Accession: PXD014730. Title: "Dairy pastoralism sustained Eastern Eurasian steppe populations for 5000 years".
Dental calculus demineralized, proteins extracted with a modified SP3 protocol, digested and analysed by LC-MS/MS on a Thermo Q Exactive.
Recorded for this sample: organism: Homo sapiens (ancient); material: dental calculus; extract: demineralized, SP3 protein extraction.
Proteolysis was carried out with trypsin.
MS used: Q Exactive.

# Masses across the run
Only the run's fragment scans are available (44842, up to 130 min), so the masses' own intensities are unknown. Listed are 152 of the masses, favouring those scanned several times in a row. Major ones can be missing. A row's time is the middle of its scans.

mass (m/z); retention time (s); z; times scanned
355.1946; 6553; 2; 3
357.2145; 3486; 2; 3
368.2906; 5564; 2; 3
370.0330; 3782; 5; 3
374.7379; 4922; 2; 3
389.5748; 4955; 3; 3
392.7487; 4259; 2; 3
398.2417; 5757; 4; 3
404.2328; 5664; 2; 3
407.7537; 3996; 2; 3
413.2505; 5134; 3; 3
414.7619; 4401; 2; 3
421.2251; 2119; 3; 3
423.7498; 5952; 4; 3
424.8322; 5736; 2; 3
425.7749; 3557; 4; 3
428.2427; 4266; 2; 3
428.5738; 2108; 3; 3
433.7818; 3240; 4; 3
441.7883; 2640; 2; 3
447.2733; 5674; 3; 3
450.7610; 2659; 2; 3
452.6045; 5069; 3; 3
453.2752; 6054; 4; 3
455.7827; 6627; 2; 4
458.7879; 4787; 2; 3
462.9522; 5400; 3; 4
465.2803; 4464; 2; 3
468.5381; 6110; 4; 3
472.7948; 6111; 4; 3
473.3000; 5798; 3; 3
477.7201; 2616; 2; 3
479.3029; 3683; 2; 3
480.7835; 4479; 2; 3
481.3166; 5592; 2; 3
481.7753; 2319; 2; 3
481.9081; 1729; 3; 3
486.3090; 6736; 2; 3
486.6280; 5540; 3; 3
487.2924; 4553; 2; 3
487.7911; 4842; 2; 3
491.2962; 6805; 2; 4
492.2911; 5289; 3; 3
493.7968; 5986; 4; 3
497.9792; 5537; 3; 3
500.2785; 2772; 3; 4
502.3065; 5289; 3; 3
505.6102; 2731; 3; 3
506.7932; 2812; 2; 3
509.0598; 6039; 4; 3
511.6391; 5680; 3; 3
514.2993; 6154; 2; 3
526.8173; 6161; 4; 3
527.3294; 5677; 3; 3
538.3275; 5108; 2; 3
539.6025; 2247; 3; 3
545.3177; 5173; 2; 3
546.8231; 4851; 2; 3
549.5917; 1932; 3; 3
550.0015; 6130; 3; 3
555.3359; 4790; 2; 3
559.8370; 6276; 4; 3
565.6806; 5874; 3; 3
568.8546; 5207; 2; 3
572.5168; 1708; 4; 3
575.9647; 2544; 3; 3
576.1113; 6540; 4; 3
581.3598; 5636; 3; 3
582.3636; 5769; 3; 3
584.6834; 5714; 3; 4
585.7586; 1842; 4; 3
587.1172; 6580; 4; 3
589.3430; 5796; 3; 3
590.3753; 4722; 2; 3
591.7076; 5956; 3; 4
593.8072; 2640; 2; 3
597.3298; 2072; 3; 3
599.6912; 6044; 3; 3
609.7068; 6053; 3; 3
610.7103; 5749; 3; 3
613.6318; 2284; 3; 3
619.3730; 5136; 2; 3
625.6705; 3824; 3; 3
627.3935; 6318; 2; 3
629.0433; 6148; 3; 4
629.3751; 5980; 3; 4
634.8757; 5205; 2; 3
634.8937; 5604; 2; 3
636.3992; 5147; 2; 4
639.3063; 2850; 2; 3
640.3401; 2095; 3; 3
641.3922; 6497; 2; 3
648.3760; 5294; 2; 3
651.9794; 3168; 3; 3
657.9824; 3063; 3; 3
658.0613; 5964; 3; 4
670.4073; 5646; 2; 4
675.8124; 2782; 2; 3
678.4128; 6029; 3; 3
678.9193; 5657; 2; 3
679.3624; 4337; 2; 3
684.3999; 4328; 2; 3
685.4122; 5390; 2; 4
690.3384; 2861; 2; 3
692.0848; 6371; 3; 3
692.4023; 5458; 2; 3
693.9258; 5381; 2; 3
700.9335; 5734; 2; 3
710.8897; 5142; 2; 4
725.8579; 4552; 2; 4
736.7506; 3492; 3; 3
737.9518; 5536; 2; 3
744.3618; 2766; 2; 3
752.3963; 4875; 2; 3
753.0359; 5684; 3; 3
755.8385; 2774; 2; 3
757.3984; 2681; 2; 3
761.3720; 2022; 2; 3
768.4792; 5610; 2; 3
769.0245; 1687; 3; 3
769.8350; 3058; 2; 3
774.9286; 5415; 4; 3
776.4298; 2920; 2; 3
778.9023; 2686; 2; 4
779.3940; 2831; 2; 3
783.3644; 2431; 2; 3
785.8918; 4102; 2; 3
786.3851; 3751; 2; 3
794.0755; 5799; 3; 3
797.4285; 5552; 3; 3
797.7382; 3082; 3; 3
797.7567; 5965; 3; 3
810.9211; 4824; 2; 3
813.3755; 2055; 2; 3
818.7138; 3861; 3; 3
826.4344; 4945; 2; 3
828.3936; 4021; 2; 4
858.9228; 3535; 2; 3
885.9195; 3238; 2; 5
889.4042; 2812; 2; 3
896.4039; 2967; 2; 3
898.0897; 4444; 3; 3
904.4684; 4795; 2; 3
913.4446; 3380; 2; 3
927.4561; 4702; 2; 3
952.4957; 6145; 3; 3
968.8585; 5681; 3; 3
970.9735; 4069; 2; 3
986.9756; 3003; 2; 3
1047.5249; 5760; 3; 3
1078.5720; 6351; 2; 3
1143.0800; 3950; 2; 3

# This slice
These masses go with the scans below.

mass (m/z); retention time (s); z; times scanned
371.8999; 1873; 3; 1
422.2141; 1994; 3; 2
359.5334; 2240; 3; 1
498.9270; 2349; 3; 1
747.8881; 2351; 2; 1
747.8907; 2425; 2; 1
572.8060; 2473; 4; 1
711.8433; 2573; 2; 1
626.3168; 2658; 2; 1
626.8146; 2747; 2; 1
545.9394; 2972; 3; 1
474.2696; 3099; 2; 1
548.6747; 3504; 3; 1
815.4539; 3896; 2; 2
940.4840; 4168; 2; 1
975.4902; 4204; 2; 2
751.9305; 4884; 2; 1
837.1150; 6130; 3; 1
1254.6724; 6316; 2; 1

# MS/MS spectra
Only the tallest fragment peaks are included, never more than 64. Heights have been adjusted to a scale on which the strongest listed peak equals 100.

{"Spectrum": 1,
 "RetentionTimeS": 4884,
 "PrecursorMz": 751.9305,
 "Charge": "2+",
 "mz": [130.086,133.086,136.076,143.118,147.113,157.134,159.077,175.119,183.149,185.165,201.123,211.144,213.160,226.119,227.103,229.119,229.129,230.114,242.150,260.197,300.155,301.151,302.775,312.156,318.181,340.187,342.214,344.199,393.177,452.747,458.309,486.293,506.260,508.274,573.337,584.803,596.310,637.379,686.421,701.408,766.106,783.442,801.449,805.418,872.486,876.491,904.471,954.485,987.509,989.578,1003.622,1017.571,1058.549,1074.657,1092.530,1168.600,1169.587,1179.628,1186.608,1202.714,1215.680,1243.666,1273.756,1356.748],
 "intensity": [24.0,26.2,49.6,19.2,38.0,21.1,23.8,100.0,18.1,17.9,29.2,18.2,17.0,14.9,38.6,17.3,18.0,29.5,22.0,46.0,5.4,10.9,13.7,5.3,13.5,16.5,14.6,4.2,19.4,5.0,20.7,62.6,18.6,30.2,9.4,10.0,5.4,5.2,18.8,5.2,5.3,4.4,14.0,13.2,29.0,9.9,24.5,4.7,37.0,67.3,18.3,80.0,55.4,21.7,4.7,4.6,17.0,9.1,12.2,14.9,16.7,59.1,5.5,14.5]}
Match: not identified

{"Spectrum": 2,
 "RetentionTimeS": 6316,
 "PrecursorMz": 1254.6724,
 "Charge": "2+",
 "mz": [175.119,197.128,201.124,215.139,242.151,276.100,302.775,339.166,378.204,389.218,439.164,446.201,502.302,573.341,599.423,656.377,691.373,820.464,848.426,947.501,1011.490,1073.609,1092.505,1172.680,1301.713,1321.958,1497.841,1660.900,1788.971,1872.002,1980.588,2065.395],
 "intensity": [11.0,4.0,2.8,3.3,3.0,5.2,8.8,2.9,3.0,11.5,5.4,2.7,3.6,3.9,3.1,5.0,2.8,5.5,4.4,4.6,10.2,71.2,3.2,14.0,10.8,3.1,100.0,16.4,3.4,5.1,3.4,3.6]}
Match: AGLFLAM(+15.99)QYPVEVPGVTVANFLR
Confidence in the match: confident, 99%
Fragment matches:
175.12 → y1
820.46 → y7
1073.61 → y10
1172.68 → y11
1301.71 → y12
1497.84 → y14
1660.90 → y15
1788.97 → y16
242.15 → b3
389.22 → b4
502.30 → b5
573.34 → b6
848.43 → b8
1011.49 → b9
1872.00 → y17-CH4SO
656.38 → b7-CH4SO
947.50 → b9-CH4SO
197.13 → internal-PV
201.12 → internal-VT
276.10 → internal-M(+15.99)Q
439.16 → internal-M(+15.99)QY

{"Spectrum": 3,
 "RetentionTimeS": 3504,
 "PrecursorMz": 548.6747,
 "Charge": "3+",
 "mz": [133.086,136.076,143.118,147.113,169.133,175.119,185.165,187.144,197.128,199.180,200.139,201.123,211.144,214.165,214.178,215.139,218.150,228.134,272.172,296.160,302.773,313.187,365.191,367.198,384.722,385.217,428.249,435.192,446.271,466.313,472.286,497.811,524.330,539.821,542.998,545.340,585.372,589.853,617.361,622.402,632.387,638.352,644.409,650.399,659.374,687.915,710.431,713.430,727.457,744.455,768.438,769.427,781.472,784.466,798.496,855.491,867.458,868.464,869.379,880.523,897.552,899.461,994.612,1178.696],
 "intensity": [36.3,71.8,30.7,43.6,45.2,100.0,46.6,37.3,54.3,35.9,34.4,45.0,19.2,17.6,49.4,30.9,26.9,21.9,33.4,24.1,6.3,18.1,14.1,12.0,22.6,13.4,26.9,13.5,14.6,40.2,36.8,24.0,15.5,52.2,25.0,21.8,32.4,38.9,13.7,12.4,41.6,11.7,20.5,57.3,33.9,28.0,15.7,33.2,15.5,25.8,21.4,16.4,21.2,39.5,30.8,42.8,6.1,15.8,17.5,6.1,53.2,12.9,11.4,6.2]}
Match: RLPVPSPVASVIRPR
Confidence in the match: confident, 99%
Fragment matches:
175.12 → y1
272.17 → y2
727.46 → y6
798.50 → y7
897.55 → y8
994.61 → y9
497.81 → y9++
1178.70 → y11
589.85 → y11++
687.92 → y13++
744.46 → y14++
466.31 → b4
650.40 → b6
524.33 → y4-NH3
710.43 → y6-NH3
781.47 → y7-NH3
880.52 → y8-NH3
632.39 → b6-H2O
622.40 → a6
543.00 → precursor-NH3+++

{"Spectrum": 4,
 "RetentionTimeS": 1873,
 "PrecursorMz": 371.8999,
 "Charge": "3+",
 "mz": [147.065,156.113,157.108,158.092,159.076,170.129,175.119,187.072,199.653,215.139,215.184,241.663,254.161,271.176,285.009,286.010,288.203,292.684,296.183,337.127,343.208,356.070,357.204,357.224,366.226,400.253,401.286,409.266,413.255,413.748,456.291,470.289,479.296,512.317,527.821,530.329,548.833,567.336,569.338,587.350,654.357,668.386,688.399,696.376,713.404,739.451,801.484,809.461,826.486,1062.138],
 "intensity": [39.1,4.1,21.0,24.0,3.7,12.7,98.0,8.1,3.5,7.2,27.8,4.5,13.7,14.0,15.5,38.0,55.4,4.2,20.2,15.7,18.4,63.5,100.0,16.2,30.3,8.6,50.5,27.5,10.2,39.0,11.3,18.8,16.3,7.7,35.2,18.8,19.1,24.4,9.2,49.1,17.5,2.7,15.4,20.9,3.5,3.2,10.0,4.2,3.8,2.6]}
Match: RRLTGEILR
Confidence in the match: confident, 99%
Fragment matches:
175.12 → y1
288.20 → y2
401.29 → y3
530.33 → y4
587.35 → y5
688.40 → y6
801.48 → y7
479.30 → y8++
157.11 → b2++
292.68 → b5++
713.40 → b6
357.20 → b6++
826.49 → b7
413.75 → b7++
470.29 → b8++
158.09 → y1-NH3
271.18 → y2-NH3
512.32 → y4-H2O
569.34 → y5-H2O
296.18 → b2-NH3
409.27 → b3-NH3
567.34 → b5-NH3
696.38 → b6-NH3
809.46 → b7-NH3
366.23 → precursor-NH3+++
159.08 → internal-TG
187.07 → internal-GE
215.14 → internal-LT

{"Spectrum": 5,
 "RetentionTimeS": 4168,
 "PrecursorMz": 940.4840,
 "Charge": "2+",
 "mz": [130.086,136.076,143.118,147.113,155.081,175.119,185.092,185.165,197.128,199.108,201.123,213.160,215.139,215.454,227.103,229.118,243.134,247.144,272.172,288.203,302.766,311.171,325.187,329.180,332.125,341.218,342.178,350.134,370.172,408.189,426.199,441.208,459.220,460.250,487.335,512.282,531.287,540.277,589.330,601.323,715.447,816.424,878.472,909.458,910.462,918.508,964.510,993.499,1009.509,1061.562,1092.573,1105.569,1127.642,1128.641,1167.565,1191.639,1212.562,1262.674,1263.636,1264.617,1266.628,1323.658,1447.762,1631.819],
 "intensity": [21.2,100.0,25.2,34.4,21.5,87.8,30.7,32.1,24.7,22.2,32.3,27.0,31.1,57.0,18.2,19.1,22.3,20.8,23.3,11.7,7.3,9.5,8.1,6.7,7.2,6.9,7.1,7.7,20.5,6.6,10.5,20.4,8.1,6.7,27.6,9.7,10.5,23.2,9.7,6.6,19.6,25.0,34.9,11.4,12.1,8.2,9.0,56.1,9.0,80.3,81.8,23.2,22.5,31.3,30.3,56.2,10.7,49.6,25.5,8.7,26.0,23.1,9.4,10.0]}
Match: FTPSGQAVVDFTVASTPR
Confidence in the match: confident, 99%
Fragment matches:
175.12 → y1
272.17 → y2
460.25 → y4
531.29 → y5
878.47 → y8
993.50 → y9
1092.57 → y10
1191.64 → y11
1262.67 → y12
1447.76 → y14
1631.82 → y16
816.42 → y16++
370.17 → internal-PSGQ
441.21 → internal-PSGQA
540.28 → internal-PSGQAV

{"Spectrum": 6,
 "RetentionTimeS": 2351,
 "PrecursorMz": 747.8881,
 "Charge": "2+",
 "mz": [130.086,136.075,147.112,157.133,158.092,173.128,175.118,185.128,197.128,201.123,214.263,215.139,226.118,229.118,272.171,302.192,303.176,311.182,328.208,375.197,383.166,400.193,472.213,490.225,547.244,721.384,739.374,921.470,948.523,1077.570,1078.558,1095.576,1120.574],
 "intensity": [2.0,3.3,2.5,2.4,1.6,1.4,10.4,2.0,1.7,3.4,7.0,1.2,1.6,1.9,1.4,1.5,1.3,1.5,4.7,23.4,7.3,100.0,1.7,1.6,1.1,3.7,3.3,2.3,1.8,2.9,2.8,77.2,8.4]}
Match: RAGDPPQLIGDAER
Confidence in the match: fairly confident, 90%
Fragment matches:
175.12 → y1
375.20 → y3
490.23 → y4
547.24 → y5
1095.58 → y10
400.19 → b4
948.52 → b9
1120.57 → b11
158.09 → y1-NH3
472.21 → y4-H2O
1077.57 → y10-H2O
1078.56 → y10-NH3
383.17 → b4-NH3
739.37 → precursor-NH3++
226.12 → internal-PQ

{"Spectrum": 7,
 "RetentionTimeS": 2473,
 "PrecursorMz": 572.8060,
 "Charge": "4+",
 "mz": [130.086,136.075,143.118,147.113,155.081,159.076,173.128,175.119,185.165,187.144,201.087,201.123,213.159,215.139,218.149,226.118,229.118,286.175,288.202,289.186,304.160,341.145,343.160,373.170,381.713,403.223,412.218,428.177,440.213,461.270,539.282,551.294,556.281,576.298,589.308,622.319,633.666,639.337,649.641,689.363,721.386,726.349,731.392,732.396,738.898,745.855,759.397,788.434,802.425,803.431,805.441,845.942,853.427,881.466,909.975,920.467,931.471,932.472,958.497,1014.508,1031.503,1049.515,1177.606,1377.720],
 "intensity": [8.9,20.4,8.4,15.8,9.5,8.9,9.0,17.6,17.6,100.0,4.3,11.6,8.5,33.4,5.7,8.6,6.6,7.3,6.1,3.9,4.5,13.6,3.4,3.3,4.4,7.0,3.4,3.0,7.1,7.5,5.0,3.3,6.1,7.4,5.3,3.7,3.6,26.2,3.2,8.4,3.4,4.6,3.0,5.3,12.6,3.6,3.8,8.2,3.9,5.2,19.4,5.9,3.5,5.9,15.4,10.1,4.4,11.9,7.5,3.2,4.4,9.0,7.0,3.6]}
Match: LIDQQSNKLAKEEMLQMIR
Confidence in the match: fairly confident, 90%
Fragment matches:
175.12 → y1
288.20 → y2
920.47 → y7
1049.52 → y8
1177.61 → y9
589.31 → y9++
802.43 → y13++
845.94 → y14++
909.98 → y15++
1031.50 → y8-H2O

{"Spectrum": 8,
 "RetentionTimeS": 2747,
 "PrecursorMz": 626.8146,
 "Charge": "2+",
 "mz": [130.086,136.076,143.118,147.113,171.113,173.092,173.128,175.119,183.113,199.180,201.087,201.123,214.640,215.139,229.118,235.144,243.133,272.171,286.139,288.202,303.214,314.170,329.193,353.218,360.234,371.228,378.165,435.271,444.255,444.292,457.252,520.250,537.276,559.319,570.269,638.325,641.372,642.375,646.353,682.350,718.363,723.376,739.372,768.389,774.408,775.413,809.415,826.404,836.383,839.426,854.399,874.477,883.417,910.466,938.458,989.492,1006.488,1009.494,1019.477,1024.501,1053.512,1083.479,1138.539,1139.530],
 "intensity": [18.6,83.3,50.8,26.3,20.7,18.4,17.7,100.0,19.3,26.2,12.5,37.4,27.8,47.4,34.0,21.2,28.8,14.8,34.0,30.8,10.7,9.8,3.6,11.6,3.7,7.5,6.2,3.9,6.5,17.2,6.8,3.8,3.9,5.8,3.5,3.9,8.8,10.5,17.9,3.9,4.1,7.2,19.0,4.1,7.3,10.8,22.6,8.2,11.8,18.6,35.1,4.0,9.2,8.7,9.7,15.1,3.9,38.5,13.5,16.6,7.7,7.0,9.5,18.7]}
Match: IEAEYSDGVLR selected as M+1
Confidence in the match: confident, 99%
Fragment matches:
175.12 → y1
288.20 → y2
444.29 → y4
559.32 → y5
646.35 → y6
809.42 → y7
938.46 → y8
1009.49 → y9
1138.54 → y10
243.13 → b2
314.17 → b3
215.14 → a2
136.08 → imm. Y

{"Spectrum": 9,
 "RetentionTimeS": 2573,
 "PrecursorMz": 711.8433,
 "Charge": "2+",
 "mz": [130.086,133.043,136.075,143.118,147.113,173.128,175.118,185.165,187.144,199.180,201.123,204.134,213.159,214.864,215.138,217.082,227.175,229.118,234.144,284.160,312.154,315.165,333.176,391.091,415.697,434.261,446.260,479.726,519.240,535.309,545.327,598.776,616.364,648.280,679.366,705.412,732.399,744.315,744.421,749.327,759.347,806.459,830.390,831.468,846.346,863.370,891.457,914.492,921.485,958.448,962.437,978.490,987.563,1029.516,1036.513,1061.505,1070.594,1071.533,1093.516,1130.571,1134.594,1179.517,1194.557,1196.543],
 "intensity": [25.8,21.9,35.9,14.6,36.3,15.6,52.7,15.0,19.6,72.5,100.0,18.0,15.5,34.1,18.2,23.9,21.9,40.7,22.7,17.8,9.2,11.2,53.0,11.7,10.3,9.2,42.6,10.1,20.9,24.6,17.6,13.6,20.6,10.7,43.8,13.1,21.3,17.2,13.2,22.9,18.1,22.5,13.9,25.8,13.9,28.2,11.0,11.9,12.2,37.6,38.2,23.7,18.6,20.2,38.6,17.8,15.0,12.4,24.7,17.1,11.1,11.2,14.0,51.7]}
Match: DLTDSM(+15.99)QAVIGEK
Confidence in the match: confident, 99%
Fragment matches:
147.11 → y1
333.18 → y3
446.26 → y4
545.33 → y5
616.36 → y6
744.42 → y7
891.46 → y8
978.49 → y9
1093.52 → y10
1194.56 → y11
229.12 → b2
130.09 → y1-NH3
315.17 → y3-H2O
914.49 → y9-CH4SO
1029.52 → y10-CH4SO
1130.57 → y11-CH4SO
312.15 → b3-H2O
201.12 → a2

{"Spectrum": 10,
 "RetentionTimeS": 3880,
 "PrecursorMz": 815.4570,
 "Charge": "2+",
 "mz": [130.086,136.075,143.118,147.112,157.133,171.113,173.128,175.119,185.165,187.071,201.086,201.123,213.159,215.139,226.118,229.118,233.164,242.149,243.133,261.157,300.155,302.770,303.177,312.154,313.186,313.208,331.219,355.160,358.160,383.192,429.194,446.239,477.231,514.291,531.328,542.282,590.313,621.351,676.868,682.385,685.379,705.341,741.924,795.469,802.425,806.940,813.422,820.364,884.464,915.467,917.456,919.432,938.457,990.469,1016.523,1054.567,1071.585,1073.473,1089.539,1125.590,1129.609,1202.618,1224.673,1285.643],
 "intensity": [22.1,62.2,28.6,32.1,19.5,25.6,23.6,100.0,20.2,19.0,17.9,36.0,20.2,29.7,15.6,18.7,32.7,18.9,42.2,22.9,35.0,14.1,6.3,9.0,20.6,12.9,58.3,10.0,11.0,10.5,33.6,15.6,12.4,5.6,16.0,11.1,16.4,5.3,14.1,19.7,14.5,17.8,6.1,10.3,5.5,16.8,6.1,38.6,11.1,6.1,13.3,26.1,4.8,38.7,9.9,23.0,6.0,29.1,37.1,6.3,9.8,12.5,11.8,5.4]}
Match: FIQGLGLAGVEVDRR
Confidence in the match: confident, 99%
Fragment matches:
175.12 → y1
331.22 → y2
1071.59 → y10
621.35 → y12++
685.38 → y13++
741.92 → y14++
261.16 → b2
446.24 → b4
313.21 → y2-H2O
813.42 → y7-NH3
884.46 → y8-NH3
1054.57 → y10-NH3
1224.67 → y12-NH3
676.87 → y13-NH3++
233.16 → a2
806.94 → precursor-NH3++
242.15 → internal-GLA

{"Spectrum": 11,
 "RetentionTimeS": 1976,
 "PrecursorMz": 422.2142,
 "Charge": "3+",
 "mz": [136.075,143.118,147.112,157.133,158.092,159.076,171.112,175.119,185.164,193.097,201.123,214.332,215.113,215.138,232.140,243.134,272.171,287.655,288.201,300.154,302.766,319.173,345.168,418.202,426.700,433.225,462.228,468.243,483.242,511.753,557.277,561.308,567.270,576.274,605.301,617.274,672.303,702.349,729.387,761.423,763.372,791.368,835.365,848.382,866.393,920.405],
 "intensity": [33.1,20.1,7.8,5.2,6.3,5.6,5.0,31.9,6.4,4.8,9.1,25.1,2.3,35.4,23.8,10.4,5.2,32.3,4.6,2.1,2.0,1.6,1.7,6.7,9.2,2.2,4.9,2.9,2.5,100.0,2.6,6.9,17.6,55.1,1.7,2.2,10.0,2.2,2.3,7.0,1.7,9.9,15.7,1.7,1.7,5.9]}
Match: LEGLYDRGEGR
Confidence in the match: confident, 99%
Fragment matches:
175.12 → y1
232.14 → y2
418.20 → y4
287.66 → y5++
345.17 → y6++
426.70 → y7++
483.24 → y8++
511.75 → y9++
576.27 → y10++
243.13 → b2
300.15 → b3
158.09 → y1-NH3
215.11 → y2-NH3
557.28 → y5-NH3
672.30 → y6-NH3
835.37 → y7-NH3
567.27 → y10-H2O++
215.14 → a2
143.12 → internal-GL-CO
171.11 → internal-GL
136.08 → imm. Y

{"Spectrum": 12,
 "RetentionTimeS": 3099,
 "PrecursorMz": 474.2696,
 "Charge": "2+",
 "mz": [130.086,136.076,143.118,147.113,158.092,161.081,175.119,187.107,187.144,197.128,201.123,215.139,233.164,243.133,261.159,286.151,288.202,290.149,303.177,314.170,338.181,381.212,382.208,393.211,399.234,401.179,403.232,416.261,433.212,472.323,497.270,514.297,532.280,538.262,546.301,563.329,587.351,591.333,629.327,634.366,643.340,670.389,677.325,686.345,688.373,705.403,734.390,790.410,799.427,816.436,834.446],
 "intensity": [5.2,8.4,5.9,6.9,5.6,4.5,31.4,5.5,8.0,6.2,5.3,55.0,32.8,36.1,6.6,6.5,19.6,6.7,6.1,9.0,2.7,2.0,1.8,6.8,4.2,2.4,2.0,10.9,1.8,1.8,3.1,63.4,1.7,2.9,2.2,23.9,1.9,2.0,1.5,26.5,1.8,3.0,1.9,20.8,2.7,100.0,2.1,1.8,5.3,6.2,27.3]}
Match: LEAAFLQR
Confidence in the match: confident, 99%
Fragment matches:
175.12 → y1
303.18 → y2
416.26 → y3
563.33 → y4
634.37 → y5
705.40 → y6
834.45 → y7
243.13 → b2
314.17 → b3
532.28 → b5
158.09 → y1-NH3
286.15 → y2-NH3
399.23 → y3-NH3
546.30 → y4-NH3
688.37 → y6-NH3
816.44 → y7-H2O
215.14 → a2
233.16 → internal-FL-CO
261.16 → internal-FL
290.15 → internal-AAF
403.23 → internal-AAFL

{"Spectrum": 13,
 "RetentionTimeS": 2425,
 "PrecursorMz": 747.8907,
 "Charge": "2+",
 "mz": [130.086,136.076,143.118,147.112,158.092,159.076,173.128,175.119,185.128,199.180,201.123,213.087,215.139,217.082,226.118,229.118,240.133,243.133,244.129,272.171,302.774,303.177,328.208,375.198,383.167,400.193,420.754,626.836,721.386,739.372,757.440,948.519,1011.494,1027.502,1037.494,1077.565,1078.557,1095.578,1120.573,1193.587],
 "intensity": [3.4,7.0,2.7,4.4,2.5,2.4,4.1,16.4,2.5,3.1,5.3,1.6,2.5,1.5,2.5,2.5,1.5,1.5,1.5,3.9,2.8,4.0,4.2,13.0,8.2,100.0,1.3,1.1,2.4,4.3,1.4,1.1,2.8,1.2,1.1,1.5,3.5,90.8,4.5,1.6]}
Same precursor as scan 6. The peaks in common include scan 6's b4, b9, b11, y1, y3 and y10.
Match: RAGDPPQLIGDAER
Confidence in the match: fairly confident, 90%
Fragment matches:
175.12 → y1
375.20 → y3
1095.58 → y10
400.19 → b4
948.52 → b9
1120.57 → b11
158.09 → y1-NH3
1077.57 → y10-H2O
1078.56 → y10-NH3
1193.59 → y11-NH3
383.17 → b4-NH3
739.37 → precursor-NH3++
213.09 → internal-DP
226.12 → internal-PQ

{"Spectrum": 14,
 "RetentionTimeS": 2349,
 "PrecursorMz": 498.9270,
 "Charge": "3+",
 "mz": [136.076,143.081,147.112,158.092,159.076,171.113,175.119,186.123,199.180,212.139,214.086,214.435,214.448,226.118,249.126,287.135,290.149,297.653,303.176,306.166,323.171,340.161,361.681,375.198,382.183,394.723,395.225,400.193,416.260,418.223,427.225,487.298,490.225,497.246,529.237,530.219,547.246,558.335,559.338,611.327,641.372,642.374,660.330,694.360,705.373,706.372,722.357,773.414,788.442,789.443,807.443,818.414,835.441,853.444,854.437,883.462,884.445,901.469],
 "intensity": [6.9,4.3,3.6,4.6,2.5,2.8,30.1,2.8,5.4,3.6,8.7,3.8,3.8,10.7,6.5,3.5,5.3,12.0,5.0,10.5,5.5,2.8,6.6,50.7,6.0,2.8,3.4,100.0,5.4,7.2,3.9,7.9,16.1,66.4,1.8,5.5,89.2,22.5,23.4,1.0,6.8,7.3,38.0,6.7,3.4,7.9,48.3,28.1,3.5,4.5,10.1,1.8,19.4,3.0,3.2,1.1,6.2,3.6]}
The same neutral mass as scan 6, in a different charge state and at about the same time. Shared peaks include scan 6's b4, y1, y3, y4 and y5.
Match: RAGDPPQLIGDAER
Confidence in the match: confident, 99%
Fragment matches:
175.12 → y1
375.20 → y3
490.23 → y4
547.25 → y5
660.33 → y6
773.41 → y7
901.47 → y8
400.19 → b4
497.25 → b5
249.13 → b5++
297.65 → b6++
722.36 → b7
361.68 → b7++
835.44 → b8
418.22 → b8++
158.09 → y1-NH3
287.14 → y2-NH3
529.24 → y5-H2O
530.22 → y5-NH3
883.46 → y8-H2O
884.45 → y8-NH3
382.18 → b4-H2O
818.41 → b8-NH3
694.36 → a7
807.44 → a8
171.11 → internal-IG
226.12 → internal-PQ
323.17 → internal-PPQ

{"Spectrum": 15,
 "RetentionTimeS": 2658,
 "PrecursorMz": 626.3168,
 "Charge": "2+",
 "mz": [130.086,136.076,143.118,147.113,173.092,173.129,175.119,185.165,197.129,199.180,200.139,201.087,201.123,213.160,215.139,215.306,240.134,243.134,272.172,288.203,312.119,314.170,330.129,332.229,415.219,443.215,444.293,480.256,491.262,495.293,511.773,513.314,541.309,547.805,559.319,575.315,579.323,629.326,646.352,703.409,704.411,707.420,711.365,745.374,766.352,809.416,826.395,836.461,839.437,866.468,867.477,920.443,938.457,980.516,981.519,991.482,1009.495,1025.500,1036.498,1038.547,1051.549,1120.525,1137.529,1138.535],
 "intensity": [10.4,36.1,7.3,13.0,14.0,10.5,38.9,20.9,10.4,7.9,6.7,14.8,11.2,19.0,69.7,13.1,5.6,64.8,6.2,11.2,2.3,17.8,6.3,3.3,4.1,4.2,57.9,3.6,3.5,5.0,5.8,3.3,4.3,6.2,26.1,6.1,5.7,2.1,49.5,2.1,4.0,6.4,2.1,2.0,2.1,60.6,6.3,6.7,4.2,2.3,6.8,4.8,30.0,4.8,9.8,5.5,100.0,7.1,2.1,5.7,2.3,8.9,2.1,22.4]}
Match: IEAEYSDGVLR
Confidence in the match: confident, 99%
Fragment matches:
175.12 → y1
288.20 → y2
444.29 → y4
559.32 → y5
646.35 → y6
809.42 → y7
938.46 → y8
1009.50 → y9
1138.54 → y10
243.13 → b2
314.17 → b3
443.22 → b4
541.31 → y5-H2O
629.33 → y6-NH3
920.44 → y8-H2O
991.48 → y9-H2O
1120.53 → y10-H2O
215.14 → a2
415.22 → a4
173.09 → internal-EA-CO
185.17 → internal-VL-CO
201.09 → internal-EA
213.16 → internal-VL
312.12 → internal-EAE-H2O
330.13 → internal-EAE
136.08 → imm. Y

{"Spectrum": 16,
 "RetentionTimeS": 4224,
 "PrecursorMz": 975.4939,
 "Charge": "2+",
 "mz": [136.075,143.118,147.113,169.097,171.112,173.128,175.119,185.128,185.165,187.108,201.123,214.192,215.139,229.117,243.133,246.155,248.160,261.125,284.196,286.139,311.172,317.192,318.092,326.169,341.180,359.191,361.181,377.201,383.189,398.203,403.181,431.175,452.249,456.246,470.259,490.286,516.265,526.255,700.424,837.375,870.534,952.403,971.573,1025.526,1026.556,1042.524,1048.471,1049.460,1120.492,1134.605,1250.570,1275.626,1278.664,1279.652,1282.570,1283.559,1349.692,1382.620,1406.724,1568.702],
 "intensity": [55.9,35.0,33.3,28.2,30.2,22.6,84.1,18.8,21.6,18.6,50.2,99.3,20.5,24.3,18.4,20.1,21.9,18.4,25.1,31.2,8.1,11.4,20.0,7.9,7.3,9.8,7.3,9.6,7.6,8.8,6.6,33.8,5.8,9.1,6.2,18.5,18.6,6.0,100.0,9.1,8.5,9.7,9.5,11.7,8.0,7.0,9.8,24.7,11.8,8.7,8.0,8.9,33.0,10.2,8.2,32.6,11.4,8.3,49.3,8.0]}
Match: LSDELGGGSM(+31.99)TGLPIIETK
Confidence in the match: fairly confident, 90%
Fragment matches:
147.11 → y1
248.16 → y2
377.20 → y3
490.29 → y4
700.42 → y6
870.53 → y8
971.57 → y9
1134.61 → y10
1278.66 → y12
201.12 → b2
1250.57 → b13
359.19 → y3-H2O
173.13 → a2

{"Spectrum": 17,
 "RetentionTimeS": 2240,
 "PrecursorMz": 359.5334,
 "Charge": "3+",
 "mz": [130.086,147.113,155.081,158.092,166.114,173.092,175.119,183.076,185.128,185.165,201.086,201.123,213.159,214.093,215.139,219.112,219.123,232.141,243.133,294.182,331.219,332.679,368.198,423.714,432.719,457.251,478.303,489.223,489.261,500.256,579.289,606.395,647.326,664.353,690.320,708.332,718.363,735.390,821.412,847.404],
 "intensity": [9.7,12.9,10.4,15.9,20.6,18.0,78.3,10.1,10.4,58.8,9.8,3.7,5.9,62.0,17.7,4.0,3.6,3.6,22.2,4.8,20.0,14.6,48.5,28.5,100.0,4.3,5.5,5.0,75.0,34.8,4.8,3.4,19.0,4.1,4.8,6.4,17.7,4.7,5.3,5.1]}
Match: VLEAFGERR
Confidence in the match: confident, 99%
Fragment matches:
175.12 → y1
331.22 → y2
166.11 → y2++
664.35 → y5
332.68 → y5++
735.39 → y6
368.20 → y6++
432.72 → y7++
489.26 → y8++
213.16 → b2
158.09 → y1-NH3
500.26 → y4-NH3
647.33 → y5-NH3
718.36 → y6-NH3
847.40 → y7-NH3
423.71 → y7-H2O++
185.17 → a2
173.09 → internal-EA-CO
183.08 → internal-EA-H2O
201.09 → internal-EA
215.14 → internal-LE-CO
219.11 → internal-AF
243.13 → internal-LE

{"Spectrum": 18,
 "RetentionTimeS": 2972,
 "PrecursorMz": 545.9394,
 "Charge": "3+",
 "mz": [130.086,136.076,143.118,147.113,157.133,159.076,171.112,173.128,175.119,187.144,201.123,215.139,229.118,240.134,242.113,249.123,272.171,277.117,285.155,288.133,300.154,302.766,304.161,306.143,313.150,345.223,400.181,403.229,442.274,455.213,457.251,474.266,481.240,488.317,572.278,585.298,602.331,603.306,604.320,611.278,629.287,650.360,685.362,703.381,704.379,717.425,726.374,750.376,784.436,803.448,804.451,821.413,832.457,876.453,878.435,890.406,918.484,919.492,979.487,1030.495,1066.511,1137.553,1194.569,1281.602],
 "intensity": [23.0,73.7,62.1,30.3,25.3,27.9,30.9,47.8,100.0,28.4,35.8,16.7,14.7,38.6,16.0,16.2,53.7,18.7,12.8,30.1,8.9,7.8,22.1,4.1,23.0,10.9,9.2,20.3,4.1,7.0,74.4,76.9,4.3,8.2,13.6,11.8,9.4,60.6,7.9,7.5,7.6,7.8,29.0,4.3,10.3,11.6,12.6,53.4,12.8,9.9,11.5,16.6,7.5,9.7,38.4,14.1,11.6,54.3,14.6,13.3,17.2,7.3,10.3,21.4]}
Match: ASVPSGASTGAFEAVER
Confidence in the match: confident, 99%
Fragment matches:
175.12 → y1
304.16 → y2
403.23 → y3
474.27 → y4
603.31 → y5
750.38 → y6
821.41 → y7
878.44 → y8
979.49 → y9
1066.51 → y10
1137.55 → y11
1194.57 → y12
1281.60 → y13
159.08 → b2
585.30 → y5-H2O
240.13 → b3-H2O
481.24 → b6-H2O
242.11 → internal-PSG
300.15 → internal-EAV
313.15 → internal-PSGA
400.18 → internal-PSGAS

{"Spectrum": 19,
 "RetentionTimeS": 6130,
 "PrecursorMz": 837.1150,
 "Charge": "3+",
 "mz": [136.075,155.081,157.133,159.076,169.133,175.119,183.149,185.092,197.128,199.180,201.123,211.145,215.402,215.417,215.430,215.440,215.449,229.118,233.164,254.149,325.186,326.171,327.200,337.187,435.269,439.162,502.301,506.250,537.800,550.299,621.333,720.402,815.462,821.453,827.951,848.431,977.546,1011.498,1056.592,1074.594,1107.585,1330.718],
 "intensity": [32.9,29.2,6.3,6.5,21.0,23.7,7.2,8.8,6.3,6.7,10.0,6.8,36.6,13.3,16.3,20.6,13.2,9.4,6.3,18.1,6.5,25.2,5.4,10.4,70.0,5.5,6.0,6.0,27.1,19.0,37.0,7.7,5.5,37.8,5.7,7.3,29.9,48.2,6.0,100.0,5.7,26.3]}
Against scan 2, the neutral mass is about 0.99 Da heavier. Recurring here: scan 2's b5, b8, b9 and y1. Moved by the same mass: that scan's y7 to 821.45, y10 to 1074.59.
Match: AGLFLAM(+15.99)QYPVEVPGVTVAN(+0.98)FLR
Confidence in the match: confident, 99%
Fragment matches:
175.12 → y1
435.27 → y3
550.30 → y4
621.33 → y5
720.40 → y6
821.45 → y7
977.55 → y9
1074.59 → y10
537.80 → y10++
502.30 → b5
848.43 → b8
1011.50 → b9
1056.59 → y10-H2O
155.08 → internal-PG
169.13 → internal-PV-CO
197.13 → internal-PV
201.12 → internal-VT
229.12 → internal-VE
254.15 → internal-VPG
326.17 → internal-PVE
439.16 → internal-M(+15.99)QY
136.08 → imm. Y

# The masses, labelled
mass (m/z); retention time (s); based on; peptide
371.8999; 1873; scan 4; RRLTGEILR
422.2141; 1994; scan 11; LEGLYDRGEGR
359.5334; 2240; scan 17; VLEAFGERR
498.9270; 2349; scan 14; RAGDPPQLIGDAER
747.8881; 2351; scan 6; RAGDPPQLIGDAER
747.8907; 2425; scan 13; RAGDPPQLIGDAER
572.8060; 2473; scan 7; LIDQQSNKLAKEEMLQMIR
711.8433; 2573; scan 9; DLTDSM(+15.99)QAVIGEK
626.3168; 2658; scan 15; IEAEYSDGVLR
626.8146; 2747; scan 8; IEAEYSDGVLR selected as M+1
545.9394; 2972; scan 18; ASVPSGASTGAFEAVER
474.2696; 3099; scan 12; LEAAFLQR
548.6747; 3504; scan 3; RLPVPSPVASVIRPR
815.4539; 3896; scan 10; FIQGLGLAGVEVDRR
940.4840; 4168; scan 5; FTPSGQAVVDFTVASTPR
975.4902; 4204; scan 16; LSDELGGGSM(+31.99)TGLPIIETK
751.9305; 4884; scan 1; unknown
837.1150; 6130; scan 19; AGLFLAM(+15.99)QYPVEVPGVTVAN(+0.98)FLR
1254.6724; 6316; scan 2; AGLFLAM(+15.99)QYPVEVPGVTVANFLR